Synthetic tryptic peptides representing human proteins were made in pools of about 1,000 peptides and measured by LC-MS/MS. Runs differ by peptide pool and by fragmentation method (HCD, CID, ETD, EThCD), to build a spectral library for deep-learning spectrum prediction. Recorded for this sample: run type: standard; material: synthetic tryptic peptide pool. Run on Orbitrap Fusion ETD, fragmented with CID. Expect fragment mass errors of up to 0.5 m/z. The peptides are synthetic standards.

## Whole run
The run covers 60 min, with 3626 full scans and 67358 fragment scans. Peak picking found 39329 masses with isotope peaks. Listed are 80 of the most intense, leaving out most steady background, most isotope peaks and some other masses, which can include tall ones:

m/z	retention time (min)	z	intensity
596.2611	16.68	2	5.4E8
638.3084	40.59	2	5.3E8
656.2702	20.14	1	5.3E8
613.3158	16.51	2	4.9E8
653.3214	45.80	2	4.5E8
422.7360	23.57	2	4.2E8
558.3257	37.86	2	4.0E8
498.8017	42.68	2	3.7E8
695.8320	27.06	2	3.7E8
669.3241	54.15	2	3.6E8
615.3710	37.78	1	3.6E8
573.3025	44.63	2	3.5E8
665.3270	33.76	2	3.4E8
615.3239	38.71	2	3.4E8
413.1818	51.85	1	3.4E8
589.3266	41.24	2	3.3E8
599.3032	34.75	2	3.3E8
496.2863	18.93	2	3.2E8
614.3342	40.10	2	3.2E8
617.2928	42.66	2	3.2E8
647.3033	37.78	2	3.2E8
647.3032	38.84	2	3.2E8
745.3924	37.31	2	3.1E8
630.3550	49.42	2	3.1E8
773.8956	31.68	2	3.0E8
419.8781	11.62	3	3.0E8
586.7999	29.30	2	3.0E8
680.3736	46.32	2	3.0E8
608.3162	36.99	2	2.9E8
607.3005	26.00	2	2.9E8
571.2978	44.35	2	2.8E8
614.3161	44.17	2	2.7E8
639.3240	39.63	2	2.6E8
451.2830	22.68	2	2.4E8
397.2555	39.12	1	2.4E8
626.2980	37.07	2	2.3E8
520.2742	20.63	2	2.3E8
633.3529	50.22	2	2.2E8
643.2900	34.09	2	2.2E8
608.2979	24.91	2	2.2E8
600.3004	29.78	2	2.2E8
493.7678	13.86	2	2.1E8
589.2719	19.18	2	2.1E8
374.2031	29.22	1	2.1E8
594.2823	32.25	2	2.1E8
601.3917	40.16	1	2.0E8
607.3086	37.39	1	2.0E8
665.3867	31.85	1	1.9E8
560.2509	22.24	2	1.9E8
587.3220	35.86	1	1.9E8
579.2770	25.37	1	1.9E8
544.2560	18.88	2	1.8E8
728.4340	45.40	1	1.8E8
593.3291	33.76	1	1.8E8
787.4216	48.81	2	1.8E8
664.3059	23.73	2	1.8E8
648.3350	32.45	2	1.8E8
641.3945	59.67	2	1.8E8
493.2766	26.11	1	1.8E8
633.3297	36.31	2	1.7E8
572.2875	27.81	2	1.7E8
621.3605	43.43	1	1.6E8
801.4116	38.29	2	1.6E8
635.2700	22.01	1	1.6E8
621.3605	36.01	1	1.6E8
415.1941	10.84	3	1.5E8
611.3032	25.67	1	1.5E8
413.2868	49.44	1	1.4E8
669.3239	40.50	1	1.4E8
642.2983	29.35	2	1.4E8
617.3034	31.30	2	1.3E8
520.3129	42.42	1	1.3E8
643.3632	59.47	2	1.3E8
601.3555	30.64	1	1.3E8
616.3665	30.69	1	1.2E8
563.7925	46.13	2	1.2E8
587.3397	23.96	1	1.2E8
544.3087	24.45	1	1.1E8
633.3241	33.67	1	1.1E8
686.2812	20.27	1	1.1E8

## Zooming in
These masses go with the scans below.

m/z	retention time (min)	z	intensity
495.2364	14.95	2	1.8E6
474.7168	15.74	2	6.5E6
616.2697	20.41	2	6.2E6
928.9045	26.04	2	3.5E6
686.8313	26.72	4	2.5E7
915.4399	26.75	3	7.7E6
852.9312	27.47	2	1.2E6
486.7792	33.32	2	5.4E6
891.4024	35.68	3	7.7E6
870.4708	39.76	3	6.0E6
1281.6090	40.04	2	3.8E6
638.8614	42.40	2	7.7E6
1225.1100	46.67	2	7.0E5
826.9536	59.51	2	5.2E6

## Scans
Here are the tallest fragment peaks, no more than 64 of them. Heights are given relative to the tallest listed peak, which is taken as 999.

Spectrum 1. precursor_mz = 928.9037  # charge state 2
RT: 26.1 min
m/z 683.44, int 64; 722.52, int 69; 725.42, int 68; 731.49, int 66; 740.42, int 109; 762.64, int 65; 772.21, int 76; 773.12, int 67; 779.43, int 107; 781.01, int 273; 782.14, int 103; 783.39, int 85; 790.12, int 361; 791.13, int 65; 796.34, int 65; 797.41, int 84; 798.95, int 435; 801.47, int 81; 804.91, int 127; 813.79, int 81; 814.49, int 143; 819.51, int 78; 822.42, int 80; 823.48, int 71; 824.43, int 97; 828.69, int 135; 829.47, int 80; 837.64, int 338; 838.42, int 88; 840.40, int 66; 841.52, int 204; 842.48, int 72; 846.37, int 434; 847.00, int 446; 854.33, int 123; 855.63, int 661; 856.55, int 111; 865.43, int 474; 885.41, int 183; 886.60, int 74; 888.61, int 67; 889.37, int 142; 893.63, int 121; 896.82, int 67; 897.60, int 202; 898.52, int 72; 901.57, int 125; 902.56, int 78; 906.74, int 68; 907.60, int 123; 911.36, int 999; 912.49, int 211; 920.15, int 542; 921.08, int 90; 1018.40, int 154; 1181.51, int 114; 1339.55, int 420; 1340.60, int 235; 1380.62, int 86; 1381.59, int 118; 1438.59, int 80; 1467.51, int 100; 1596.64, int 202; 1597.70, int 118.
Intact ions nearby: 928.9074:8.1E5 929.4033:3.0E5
Peptide matches:
1) TETSVGTYESHSTSELE, probability 99%
Peak labels:
y8: 889.37
y9: 1018.40
y10: 1181.51
y12: 1339.55
y13: 1438.59
y15^2: 813.79
b13: 1380.62
b14: 1467.51
b15: 1596.64
b15^2: 798.95
b16^2: 855.63
precursor-18^2: 920.15
y12 iso1: 1340.60
b15 iso1: 1597.70

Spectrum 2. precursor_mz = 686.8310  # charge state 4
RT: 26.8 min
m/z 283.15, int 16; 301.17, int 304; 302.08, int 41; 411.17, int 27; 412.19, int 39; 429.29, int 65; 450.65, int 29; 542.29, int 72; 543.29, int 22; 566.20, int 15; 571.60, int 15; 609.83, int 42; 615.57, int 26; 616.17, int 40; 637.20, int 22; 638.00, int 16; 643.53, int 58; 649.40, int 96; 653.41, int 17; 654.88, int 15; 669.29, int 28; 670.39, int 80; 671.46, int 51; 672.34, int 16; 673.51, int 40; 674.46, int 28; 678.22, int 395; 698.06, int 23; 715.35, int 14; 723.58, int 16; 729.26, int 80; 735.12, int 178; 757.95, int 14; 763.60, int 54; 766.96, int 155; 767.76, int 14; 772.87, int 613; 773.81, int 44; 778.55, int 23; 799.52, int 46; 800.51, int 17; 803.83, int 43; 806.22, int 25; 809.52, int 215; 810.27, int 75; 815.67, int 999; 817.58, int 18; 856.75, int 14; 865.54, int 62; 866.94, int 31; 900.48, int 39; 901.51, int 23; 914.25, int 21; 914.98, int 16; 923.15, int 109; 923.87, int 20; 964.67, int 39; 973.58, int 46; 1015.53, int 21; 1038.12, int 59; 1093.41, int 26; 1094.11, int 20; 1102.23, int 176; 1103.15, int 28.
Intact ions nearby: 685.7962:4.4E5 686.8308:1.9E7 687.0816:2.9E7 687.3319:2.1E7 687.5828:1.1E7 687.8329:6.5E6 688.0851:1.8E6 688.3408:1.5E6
Peptide matches:
1) QLEHQSSAPHNISNWDTEQIQPGK, probability 99%
Peak labels:
y3: 301.17
y4: 429.29
y5: 542.29
y6: 670.39
y7: 799.52
y8: 900.48
y9: 1015.53
b7: 810.27
b15^2: 865.54
b16^2: 923.15
b17^2: 973.58
b18^2: 1038.12
b19^2: 1102.23
b19^3: 735.12
y4-17: 412.19
b21-18^3: 809.52
b17^3 or y11-18^2: 649.40
y14^2 or b21^3: 815.67
y5 iso1: 543.29
y7 iso1: 800.51
y8 iso1: 901.51

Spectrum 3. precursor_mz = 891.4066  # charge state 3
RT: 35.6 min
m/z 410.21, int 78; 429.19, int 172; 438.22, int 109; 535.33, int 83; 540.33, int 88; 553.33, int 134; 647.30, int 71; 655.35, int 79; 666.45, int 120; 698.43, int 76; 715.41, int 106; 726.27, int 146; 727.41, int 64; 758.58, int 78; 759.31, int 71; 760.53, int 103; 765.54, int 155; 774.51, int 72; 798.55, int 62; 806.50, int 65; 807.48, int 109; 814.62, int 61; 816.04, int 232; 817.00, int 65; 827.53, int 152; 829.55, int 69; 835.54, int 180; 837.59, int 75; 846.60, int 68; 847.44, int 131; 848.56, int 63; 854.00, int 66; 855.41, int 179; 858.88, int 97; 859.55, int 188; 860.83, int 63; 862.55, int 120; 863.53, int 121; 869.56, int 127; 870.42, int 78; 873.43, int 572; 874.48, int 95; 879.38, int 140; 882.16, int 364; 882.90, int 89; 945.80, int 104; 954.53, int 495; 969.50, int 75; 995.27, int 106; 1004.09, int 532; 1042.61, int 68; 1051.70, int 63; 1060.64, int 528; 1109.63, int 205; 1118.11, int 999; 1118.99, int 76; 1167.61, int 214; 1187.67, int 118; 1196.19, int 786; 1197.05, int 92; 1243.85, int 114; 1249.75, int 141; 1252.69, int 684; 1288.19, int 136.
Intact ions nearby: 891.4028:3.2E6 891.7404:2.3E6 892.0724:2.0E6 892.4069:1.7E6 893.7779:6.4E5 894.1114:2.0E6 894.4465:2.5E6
Peptide matches:
1) PALGVDIVNYNSGC(+57.02)NENEADHLDR, probability 99%
Peak labels:
y4: 540.33
y5: 655.35
y6: 726.27
y7: 855.41
y8: 969.50
y12^2: 715.41
y14^2: 816.04
y16^2: 954.53
y17^2: 1004.09
y18^2: 1060.64
y19^2: 1118.11
y20^2: 1167.61
y21^2: 1196.19
y22^2: 1252.69
y22^3: 835.54
y23^2: 1288.19
b5: 438.22
b6: 553.33
b7: 666.45
b8: 765.54
b9: 879.38
b10: 1042.61
b23^2: 1249.75
b6-18: 535.33
b9-17: 862.55
y6 iso1: 727.41

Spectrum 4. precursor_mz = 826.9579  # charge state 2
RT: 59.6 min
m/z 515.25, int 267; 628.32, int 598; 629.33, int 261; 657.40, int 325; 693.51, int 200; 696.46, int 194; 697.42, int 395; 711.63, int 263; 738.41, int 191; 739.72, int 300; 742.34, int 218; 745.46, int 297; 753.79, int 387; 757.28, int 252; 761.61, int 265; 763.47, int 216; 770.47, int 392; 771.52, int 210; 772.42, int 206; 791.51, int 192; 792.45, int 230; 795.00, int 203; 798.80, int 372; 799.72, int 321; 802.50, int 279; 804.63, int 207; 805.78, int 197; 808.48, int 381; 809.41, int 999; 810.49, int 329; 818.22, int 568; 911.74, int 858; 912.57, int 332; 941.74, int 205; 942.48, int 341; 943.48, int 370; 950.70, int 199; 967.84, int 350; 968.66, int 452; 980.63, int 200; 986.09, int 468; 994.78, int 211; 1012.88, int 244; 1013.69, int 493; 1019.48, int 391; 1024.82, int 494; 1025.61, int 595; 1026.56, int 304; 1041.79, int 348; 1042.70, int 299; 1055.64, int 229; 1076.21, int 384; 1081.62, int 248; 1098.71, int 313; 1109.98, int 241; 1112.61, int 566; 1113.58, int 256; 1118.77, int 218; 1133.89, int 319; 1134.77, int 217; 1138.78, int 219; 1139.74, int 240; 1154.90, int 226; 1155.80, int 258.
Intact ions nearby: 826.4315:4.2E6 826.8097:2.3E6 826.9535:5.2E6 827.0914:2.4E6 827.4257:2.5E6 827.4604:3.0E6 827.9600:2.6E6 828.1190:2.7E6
Peptide matches:
1) VLSLQGLSNILFHPD, probability 98%
Peak labels:
y4: 515.25
y5: 628.32
y8: 942.48
y9: 1055.64
y10: 1112.61
b10: 1025.61
b11: 1138.78
b7-18: 693.51
precursor-18^2: 818.22
y5 iso1: 629.33
b10 iso1: 1026.56
y10 iso1: 1113.58

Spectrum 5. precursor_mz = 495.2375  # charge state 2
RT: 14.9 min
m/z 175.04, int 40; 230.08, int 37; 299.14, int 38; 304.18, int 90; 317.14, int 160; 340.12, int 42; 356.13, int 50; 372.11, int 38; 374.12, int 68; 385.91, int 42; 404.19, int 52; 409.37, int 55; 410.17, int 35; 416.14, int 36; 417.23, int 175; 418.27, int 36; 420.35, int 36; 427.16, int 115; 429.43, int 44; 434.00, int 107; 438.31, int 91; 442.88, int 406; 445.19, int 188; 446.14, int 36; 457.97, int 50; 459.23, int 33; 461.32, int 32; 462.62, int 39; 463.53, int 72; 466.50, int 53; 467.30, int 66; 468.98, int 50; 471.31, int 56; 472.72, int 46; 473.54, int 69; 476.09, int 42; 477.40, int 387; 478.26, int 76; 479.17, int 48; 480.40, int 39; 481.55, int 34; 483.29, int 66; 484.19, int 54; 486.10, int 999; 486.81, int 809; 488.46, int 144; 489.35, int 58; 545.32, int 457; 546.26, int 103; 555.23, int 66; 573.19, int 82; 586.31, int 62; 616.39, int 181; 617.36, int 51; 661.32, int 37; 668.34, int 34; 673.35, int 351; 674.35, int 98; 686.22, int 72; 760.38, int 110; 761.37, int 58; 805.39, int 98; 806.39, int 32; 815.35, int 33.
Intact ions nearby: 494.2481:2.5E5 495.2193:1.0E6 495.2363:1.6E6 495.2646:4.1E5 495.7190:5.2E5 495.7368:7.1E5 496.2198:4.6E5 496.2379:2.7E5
Peptide matches:
1) GGDSGAGALER, probability 99%
Peak labels:
y1: 175.04
y2: 304.18
y3: 417.23
y4: 488.46
y5: 545.32
y6: 616.39
y7: 673.35
y8: 760.38
y9^2: 438.31
b3: 230.08
b4: 317.14
b5: 374.12
b6: 445.19
b8: 573.19
b9: 686.22
b10: 815.35
y4-17: 471.31
b4-18: 299.14
b5-18: 356.13
b6-18: 427.16
b8-18: 555.23
b9-18: 668.34
precursor-18^2: 486.10
y3 iso1: 418.27
b6 iso1: 446.14
y4 iso1: 489.35
y5 iso1: 546.26
y6 iso1: 617.36
y7 iso1: 674.35
y8 iso1: 761.37

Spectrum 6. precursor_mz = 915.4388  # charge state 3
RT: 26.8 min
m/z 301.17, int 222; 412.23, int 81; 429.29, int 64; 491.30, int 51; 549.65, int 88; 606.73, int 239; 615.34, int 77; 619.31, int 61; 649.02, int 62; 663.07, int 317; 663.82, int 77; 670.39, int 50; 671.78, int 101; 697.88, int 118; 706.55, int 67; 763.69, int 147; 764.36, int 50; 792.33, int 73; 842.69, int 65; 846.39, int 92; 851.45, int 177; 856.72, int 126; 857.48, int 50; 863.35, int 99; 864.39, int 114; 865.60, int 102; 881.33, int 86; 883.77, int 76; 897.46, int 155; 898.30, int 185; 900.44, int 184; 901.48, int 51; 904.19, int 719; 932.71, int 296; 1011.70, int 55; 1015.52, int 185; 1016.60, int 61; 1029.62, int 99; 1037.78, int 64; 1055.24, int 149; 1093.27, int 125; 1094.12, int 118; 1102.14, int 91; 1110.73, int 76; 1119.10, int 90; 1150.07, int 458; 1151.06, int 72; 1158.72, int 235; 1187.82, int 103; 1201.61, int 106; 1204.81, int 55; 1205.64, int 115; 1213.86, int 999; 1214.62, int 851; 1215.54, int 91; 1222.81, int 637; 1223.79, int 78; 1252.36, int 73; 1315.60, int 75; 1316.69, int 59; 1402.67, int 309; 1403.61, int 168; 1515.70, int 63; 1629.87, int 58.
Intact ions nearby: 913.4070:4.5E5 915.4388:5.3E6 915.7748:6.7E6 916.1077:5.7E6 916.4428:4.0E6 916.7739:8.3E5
Same neutral mass as scan 2, in a different charge state and at about the same time. The peaks in common include that scan's b19^2, y3, y4, y6, y8 and y9.
Peptide matches:
1) QLEHQSSAPHNISNWDTEQIQPGK, probability 99%
Peak labels:
y3: 301.17
y4: 429.29
y6: 670.39
y8: 900.44
y9: 1015.52
y10: 1201.61
y11: 1315.60
y12: 1402.67
y13: 1515.70
y14: 1629.87
y16^2: 932.71
y18^2: 1011.70
y19^2: 1055.24
y20^2: 1119.10
y21^2: 1187.82
y22^2: 1252.36
b8: 881.33
b11^2: 615.34
b12^2: 671.78
b19^2: 1102.14
b20^2: 1158.72
b21^2: 1222.81
y4-17: 412.23
b4-17: 491.30
b5-17: 619.31
b8-18: 863.35
b8-17: 864.39
b12-18^2: 663.07
b19-18^2: 1093.27
b21-18^2: 1213.86
y8 iso1: 901.48
y9 iso1: 1016.60
y11 iso1: 1316.69
y12 iso1: 1403.61

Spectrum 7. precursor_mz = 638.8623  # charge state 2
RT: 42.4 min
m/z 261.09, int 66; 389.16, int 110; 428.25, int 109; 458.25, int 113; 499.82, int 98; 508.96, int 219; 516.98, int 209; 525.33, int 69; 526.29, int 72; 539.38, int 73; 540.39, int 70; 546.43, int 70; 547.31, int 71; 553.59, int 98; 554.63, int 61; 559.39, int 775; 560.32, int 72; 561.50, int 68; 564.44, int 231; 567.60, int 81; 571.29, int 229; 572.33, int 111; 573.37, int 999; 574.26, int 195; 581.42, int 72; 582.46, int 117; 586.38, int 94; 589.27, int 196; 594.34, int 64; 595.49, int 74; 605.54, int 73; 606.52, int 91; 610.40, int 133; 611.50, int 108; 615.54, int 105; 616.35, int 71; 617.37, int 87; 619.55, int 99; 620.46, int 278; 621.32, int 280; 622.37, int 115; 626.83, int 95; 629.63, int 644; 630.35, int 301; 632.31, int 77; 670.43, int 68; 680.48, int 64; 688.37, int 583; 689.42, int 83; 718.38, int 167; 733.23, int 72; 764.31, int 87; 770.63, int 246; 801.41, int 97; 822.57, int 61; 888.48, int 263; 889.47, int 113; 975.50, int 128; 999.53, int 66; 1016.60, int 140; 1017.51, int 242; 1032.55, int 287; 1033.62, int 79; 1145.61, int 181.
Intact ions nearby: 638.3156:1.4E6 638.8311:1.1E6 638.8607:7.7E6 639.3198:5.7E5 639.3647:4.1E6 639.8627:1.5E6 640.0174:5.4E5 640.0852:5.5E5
Peptide matches:
1) LFQSIEKEGIL, probability 99%
Peak labels:
y5: 559.39
y6: 688.37
y7: 801.41
y8: 888.48
y9: 1016.60
y9^2: 508.96
y10^2: 582.46
b2: 261.09
b3: 389.16
b5: 589.27
b6: 718.38
b8: 975.50
b9: 1032.55
b9^2: 516.98
b10: 1145.61
y6-18: 670.43
y9-17: 999.53
b4-18: 458.25
b5-18: 571.29
b10^2 or y10-18^2: 573.37
precursor-18^2: 629.63
y5 iso1: 560.32
y6 iso1: 689.42
y8 iso1: 889.47
b9 iso1: 1033.62

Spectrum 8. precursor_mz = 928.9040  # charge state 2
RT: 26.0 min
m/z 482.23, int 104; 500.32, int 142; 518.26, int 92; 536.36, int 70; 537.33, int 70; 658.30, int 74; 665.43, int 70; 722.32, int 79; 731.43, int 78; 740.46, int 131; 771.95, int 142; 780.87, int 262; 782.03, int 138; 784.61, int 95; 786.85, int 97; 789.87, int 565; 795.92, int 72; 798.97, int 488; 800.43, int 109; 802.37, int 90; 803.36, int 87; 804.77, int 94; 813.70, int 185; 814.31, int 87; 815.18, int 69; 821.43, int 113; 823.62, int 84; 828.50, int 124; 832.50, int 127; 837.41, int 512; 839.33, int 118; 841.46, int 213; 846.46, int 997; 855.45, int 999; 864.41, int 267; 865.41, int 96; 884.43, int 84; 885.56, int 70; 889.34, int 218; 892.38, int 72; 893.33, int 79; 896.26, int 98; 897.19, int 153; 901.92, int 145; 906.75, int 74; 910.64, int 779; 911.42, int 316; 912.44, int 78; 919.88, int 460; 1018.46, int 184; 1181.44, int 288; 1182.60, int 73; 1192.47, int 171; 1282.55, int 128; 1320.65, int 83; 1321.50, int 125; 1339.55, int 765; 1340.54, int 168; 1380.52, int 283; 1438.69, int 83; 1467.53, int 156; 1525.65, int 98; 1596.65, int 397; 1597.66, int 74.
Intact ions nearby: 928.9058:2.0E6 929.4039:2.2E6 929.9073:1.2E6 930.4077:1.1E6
The same precursor as scan 1 and at about the same time. Recurring here: that scan's b15, b15^2, b16^2, y8, y9, y10, y12 and y13.
Peptide matches:
1) TETSVGTYESHSTSELE, probability 99%
Peak labels:
y6: 665.43
y7: 802.37
y8: 889.34
y9: 1018.46
y10: 1181.44
y11: 1282.55
y12: 1339.55
y13: 1438.69
y14: 1525.65
y15^2: 814.31
b5: 518.26
b8: 839.33
b11: 1192.47
b13: 1380.52
b14: 1467.53
b15: 1596.65
b15^2: 798.97
b16^2: 855.45
y12-18: 1321.50
b7-18: 658.30
precursor-18^2: 919.88
y10 iso1: 1182.60
y12 iso1: 1340.54
b15 iso1: 1597.66

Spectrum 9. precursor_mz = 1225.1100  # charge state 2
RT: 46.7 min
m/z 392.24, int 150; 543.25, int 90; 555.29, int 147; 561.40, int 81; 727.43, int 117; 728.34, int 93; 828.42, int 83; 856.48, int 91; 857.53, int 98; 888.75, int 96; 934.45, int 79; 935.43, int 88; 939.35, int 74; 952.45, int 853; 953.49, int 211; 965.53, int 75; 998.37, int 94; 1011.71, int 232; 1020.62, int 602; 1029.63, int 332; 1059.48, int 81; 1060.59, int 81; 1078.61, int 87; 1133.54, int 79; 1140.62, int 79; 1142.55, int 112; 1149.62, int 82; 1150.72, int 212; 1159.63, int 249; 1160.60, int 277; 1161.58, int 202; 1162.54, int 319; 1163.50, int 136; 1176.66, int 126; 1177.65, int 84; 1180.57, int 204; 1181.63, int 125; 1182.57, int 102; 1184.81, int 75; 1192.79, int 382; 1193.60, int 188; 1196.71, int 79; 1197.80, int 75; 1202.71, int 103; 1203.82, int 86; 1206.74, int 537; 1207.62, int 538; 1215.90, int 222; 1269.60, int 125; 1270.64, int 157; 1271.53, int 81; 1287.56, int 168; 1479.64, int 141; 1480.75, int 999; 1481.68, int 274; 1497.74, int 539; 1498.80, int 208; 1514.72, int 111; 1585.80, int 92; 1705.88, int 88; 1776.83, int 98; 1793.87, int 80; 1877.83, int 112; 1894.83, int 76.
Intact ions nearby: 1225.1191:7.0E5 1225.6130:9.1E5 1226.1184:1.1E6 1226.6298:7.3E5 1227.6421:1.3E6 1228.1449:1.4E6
Peptide matches:
1) QPIFSQYASHQPLPQATYPYL, probability 99%
Peak labels:
y3: 392.24
y6: 727.43
y8: 952.45
y10: 1162.54
y13: 1514.72
y14: 1585.80
b8: 935.43
b10: 1159.63
b11: 1287.56
b13: 1497.74
b16: 1793.87
b17: 1894.83
b18^2: 1029.63
y8-18: 934.45
b10-17: 1142.55
b11-18: 1269.60
b11-17: 1270.64
b13-18: 1479.64
b13-17: 1480.75
b15-17: 1705.88
b16-17: 1776.83
b17-17: 1877.83
b18-18^2: 1020.62
y4 or b5-18: 555.29
y8 iso1: 953.49
y10 iso1: 1163.50
b11-17 iso1: 1271.53
b13-17 iso1: 1481.68
b13 iso1: 1498.80

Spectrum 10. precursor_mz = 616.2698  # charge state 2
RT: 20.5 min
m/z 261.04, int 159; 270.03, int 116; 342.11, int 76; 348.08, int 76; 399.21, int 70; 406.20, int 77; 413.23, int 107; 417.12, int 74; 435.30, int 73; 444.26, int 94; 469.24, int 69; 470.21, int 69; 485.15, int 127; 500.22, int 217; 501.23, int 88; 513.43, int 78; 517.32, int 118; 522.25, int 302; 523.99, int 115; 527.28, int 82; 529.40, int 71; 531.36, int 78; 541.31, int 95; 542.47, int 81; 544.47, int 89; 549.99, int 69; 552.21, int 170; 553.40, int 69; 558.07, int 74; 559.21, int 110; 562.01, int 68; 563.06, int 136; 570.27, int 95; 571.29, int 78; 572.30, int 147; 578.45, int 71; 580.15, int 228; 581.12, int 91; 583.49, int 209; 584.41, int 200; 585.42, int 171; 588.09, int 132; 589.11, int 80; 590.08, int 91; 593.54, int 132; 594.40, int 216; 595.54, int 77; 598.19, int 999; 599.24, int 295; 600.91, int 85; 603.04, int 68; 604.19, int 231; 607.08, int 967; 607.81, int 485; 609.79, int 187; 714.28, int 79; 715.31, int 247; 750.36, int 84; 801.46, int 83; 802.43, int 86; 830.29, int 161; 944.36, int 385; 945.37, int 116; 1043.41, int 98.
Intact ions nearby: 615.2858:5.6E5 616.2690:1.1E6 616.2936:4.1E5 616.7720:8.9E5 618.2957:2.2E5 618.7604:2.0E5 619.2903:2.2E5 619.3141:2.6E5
Peptide matches:
1) TSVNDSQSWAH, probability 99%
Peak labels:
y3: 413.23
y4: 500.22
y6: 715.31
y7: 830.29
y8: 944.36
y9: 1043.41
y9^2: 522.25
b5: 517.32
b6: 604.19
b3-18: 270.03
b7-18: 714.28
precursor-18^2: 607.08
y4 iso1: 501.23
y8 iso1: 945.37

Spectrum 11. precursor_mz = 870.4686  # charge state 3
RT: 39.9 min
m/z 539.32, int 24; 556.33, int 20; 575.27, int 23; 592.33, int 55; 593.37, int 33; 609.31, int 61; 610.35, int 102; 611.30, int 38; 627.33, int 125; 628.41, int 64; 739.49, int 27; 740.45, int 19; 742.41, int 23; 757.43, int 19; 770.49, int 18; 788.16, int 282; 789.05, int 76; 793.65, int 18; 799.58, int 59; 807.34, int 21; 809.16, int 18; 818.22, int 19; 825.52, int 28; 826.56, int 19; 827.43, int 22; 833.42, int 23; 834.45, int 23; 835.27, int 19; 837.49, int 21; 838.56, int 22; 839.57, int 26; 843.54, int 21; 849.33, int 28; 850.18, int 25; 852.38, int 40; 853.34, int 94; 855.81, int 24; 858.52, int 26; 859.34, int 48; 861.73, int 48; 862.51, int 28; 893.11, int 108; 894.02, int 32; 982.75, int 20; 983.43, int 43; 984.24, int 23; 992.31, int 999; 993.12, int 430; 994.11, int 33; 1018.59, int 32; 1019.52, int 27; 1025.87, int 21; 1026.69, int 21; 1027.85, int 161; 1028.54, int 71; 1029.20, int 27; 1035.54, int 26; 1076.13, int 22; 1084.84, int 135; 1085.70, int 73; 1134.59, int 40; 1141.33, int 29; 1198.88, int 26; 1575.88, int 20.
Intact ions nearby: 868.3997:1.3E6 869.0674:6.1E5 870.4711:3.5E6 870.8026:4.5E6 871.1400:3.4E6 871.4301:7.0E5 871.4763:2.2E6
Peptide matches:
1) TLNLNAPTPIPPPITSHAGQEEALK, probability 90%
Peak labels:
y14^2: 739.49
y15^2: 788.16
y17^2: 893.11
y19^2: 992.31
y20^2: 1027.85
y21^2: 1084.84
y22^2: 1141.33
b5: 556.33
b6: 627.33
b8: 825.52
b10: 1035.54
y8-18: 827.43
b5-17: 539.32
b6-18: 609.31
b6-17: 610.35
b8-18: 807.34
b6-17 iso1: 611.30
b6 iso1: 628.41
b8 iso1: 826.56

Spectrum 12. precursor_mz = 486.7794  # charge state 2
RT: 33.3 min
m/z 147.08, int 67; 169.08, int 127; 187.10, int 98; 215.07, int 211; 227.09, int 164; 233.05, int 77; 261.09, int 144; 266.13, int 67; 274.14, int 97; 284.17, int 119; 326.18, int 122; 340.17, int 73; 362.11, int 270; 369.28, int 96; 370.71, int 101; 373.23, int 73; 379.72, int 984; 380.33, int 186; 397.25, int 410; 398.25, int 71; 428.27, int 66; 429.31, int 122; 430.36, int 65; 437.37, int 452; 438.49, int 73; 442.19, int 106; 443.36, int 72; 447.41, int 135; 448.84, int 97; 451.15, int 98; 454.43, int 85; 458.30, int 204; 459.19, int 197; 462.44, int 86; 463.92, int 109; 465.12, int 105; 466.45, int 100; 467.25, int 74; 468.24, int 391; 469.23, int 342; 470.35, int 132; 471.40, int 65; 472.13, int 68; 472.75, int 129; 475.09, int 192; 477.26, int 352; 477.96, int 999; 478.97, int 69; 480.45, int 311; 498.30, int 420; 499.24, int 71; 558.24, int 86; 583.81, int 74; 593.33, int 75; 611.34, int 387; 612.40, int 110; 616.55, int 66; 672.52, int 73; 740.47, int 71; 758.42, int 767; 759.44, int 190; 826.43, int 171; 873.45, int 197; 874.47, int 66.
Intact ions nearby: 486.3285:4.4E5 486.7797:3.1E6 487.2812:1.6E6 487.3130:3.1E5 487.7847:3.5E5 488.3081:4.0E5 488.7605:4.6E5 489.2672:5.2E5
Peptide matches:
1) VDFLTLHK, probability 99%
Peak labels:
y1: 147.08
y2: 284.17
y3: 397.25
y4: 498.30
y5: 611.34
y6: 758.42
y6^2: 379.72
y7: 873.45
y7^2: 437.37
b2: 215.07
b3: 362.11
b4: 475.09
b7: 826.43
y2-18: 266.13
y5-18: 593.33
y6-18: 740.47
b5-18: 558.24
a2: 187.10
precursor-18^2: 477.96
y3 iso1: 398.25
y4 iso1: 499.24
y5 iso1: 612.40
y6 iso1: 759.44
y7 iso1: 874.47

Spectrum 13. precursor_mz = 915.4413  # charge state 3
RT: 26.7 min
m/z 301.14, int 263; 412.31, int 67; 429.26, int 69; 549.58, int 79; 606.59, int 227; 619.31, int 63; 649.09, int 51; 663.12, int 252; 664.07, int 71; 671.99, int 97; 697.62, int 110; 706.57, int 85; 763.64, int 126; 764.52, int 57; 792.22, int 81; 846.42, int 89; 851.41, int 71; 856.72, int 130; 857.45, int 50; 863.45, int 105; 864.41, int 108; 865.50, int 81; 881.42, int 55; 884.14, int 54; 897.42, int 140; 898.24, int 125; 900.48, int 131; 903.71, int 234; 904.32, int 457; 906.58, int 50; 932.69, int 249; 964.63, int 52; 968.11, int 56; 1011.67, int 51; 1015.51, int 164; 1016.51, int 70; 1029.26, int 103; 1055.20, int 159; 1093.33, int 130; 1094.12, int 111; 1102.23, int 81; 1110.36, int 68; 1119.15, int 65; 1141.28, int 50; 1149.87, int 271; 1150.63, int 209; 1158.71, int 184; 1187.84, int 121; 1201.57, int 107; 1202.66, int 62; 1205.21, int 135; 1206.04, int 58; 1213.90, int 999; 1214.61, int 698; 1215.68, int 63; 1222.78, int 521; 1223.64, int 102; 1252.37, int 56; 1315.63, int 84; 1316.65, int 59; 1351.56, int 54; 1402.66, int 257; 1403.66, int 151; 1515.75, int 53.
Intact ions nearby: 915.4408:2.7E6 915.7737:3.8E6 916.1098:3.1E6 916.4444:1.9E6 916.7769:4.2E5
Same neutral mass as scan 2, in a different charge state and at about the same time. Recurring here: that scan's b19^2, y3, y4, y8 and y9.
Peptide matches:
1) QLEHQSSAPHNISNWDTEQIQPGK, probability 99%
Peak labels:
y3: 301.14
y4: 429.26
y8: 900.48
y9: 1015.51
y10: 1201.57
y11: 1315.63
y12: 1402.66
y13: 1515.75
y15^2: 884.14
y16^2: 932.69
y17^2: 968.11
y18^2: 1011.67
y19^2: 1055.20
y20^2: 1119.15
y21^2: 1187.84
y22^2: 1252.37
b8: 881.42
b12^2: 671.99
b19^2: 1102.23
b20^2: 1158.71
b21^2: 1222.78
y4-17: 412.31
b5-17: 619.31
b8-18: 863.45
b8-17: 864.41
b13-18^2: 706.57
b14-18^2: 763.64
b17-18^2: 964.63
b21-18^2: 1213.90
y21^3 or b7-18: 792.22
y9 iso1: 1016.51
y10 iso1: 1202.66
y11 iso1: 1316.65
y12 iso1: 1403.66

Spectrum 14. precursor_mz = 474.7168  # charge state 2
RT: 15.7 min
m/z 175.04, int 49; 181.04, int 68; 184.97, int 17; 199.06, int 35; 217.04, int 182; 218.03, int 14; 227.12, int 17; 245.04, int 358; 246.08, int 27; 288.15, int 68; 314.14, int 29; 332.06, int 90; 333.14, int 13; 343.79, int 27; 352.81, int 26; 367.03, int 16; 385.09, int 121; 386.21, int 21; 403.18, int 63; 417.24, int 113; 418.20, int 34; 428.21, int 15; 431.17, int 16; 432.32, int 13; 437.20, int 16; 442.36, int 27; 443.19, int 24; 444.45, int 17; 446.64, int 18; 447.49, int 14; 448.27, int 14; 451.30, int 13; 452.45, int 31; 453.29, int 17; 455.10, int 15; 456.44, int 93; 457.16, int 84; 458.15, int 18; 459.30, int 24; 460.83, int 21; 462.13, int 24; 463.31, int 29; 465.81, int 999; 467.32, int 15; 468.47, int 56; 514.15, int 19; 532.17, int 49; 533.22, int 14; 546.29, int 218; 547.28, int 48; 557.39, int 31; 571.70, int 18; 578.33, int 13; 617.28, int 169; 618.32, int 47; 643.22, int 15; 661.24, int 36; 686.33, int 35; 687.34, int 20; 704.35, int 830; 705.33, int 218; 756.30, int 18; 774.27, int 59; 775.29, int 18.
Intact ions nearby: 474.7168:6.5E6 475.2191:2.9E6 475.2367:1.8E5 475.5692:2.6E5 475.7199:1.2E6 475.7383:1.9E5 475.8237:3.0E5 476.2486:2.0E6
Peptide matches:
1) DESAEEIR, probability 99%
Peak labels:
y1: 175.04
y2: 288.15
y3: 417.24
y4: 546.29
y5: 617.28
y6: 704.35
y6^2: 352.81
b2: 245.04
b3: 332.06
b4: 403.18
b5: 532.17
b6: 661.24
b7: 774.27
y6-18: 686.33
b3-18: 314.14
b4-18: 385.09
a2: 217.04
precursor-18^2: 465.81
b4-18 iso1: 386.21
y3 iso1: 418.20
b5 iso1: 533.22
y4 iso1: 547.28
y5 iso1: 618.32
y6 iso1: 705.33
b7 iso1: 775.29

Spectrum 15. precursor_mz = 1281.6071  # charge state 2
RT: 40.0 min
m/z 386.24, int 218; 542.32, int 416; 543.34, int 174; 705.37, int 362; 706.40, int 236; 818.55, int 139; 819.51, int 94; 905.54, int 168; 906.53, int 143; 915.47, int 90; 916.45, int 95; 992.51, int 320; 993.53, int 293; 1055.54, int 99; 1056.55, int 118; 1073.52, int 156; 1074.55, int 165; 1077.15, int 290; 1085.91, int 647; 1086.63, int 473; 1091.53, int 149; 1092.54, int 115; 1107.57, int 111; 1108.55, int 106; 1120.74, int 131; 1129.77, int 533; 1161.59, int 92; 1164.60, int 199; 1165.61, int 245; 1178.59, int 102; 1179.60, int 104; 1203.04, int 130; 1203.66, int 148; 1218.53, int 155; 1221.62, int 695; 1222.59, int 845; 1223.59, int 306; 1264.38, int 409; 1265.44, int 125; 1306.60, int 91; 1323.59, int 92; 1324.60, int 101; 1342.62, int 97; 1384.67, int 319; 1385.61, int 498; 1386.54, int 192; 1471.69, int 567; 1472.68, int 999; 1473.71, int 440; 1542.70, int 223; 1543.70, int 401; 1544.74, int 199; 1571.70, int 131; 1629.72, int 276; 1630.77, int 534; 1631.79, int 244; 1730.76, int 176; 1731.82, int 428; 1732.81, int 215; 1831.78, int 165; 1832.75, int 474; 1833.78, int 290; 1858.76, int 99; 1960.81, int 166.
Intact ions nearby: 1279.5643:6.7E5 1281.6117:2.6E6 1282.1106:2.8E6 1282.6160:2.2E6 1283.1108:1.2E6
Peptide matches:
1) SAFSPLQTTSASYGGDSSLYGVNPR, probability 99%
Peak labels:
y3: 386.24
y5: 542.32
y6: 705.37
y7: 818.55
y8: 905.54
y9: 992.51
y10: 1107.57
y11: 1164.60
y12: 1221.62
y13: 1384.67
y14: 1471.69
y15: 1542.70
y16: 1629.72
y17: 1730.76
y18: 1831.78
y21^2: 1085.91
y23^2: 1203.04
b11: 1091.53
b12: 1178.59
y12-18: 1203.66
b9-18: 915.47
b9-17: 916.45
b11-18: 1073.52
b11-17: 1074.55
b12-17: 1161.59
b13-18: 1323.59
b13-17: 1324.60
y5 iso1: 543.34
y7 iso1: 819.51
b11 iso1: 1092.54

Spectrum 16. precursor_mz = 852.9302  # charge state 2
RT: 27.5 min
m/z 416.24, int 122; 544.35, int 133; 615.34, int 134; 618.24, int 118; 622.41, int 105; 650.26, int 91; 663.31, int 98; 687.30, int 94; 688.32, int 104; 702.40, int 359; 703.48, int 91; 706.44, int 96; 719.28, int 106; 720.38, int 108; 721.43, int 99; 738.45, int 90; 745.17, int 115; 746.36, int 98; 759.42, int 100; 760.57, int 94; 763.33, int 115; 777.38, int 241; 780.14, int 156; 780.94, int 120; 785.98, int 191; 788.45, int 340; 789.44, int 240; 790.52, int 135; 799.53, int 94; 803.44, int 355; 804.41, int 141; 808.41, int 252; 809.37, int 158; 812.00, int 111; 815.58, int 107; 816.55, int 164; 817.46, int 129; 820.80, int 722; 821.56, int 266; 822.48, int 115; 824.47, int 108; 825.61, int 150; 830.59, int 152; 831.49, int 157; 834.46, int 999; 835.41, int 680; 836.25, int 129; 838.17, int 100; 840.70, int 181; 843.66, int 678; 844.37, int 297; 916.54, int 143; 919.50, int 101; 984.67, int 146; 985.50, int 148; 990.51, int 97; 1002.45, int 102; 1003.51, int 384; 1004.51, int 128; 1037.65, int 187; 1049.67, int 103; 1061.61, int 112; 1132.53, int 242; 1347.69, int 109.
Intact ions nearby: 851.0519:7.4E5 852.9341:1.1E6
Peptide matches:
1) PLM(+15.99)SQESLTSAQLQR, probability 99%
Peak labels:
y3: 416.24
y4: 544.35
y5: 615.34
y7: 803.44
y8: 916.54
y10: 1132.53
y12: 1347.69
y6 or b6: 702.40
b9-18 or y9-18: 985.50
y9 or b9: 1003.51
precursor-18^2: 843.66
y7 iso1: 804.41

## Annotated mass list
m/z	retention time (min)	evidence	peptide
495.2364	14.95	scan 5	GGDSGAGALER
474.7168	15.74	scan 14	DESAEEIR
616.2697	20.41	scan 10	TSVNDSQSWAH
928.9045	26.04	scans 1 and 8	TETSVGTYESHSTSELE
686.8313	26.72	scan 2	QLEHQSSAPHNISNWDTEQIQPGK
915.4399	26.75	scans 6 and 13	QLEHQSSAPHNISNWDTEQIQPGK
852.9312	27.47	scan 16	PLM(+15.99)SQESLTSAQLQR
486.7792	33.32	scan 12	VDFLTLHK
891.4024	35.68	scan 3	PALGVDIVNYNSGC(+57.02)NENEADHLDR
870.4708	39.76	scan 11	TLNLNAPTPIPPPITSHAGQEEALK
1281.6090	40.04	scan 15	SAFSPLQTTSASYGGDSSLYGVNPR
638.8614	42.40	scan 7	LFQSIEKEGIL
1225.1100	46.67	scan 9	QPIFSQYASHQPLPQATYPYL
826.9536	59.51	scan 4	VLSLQGLSNILFHPD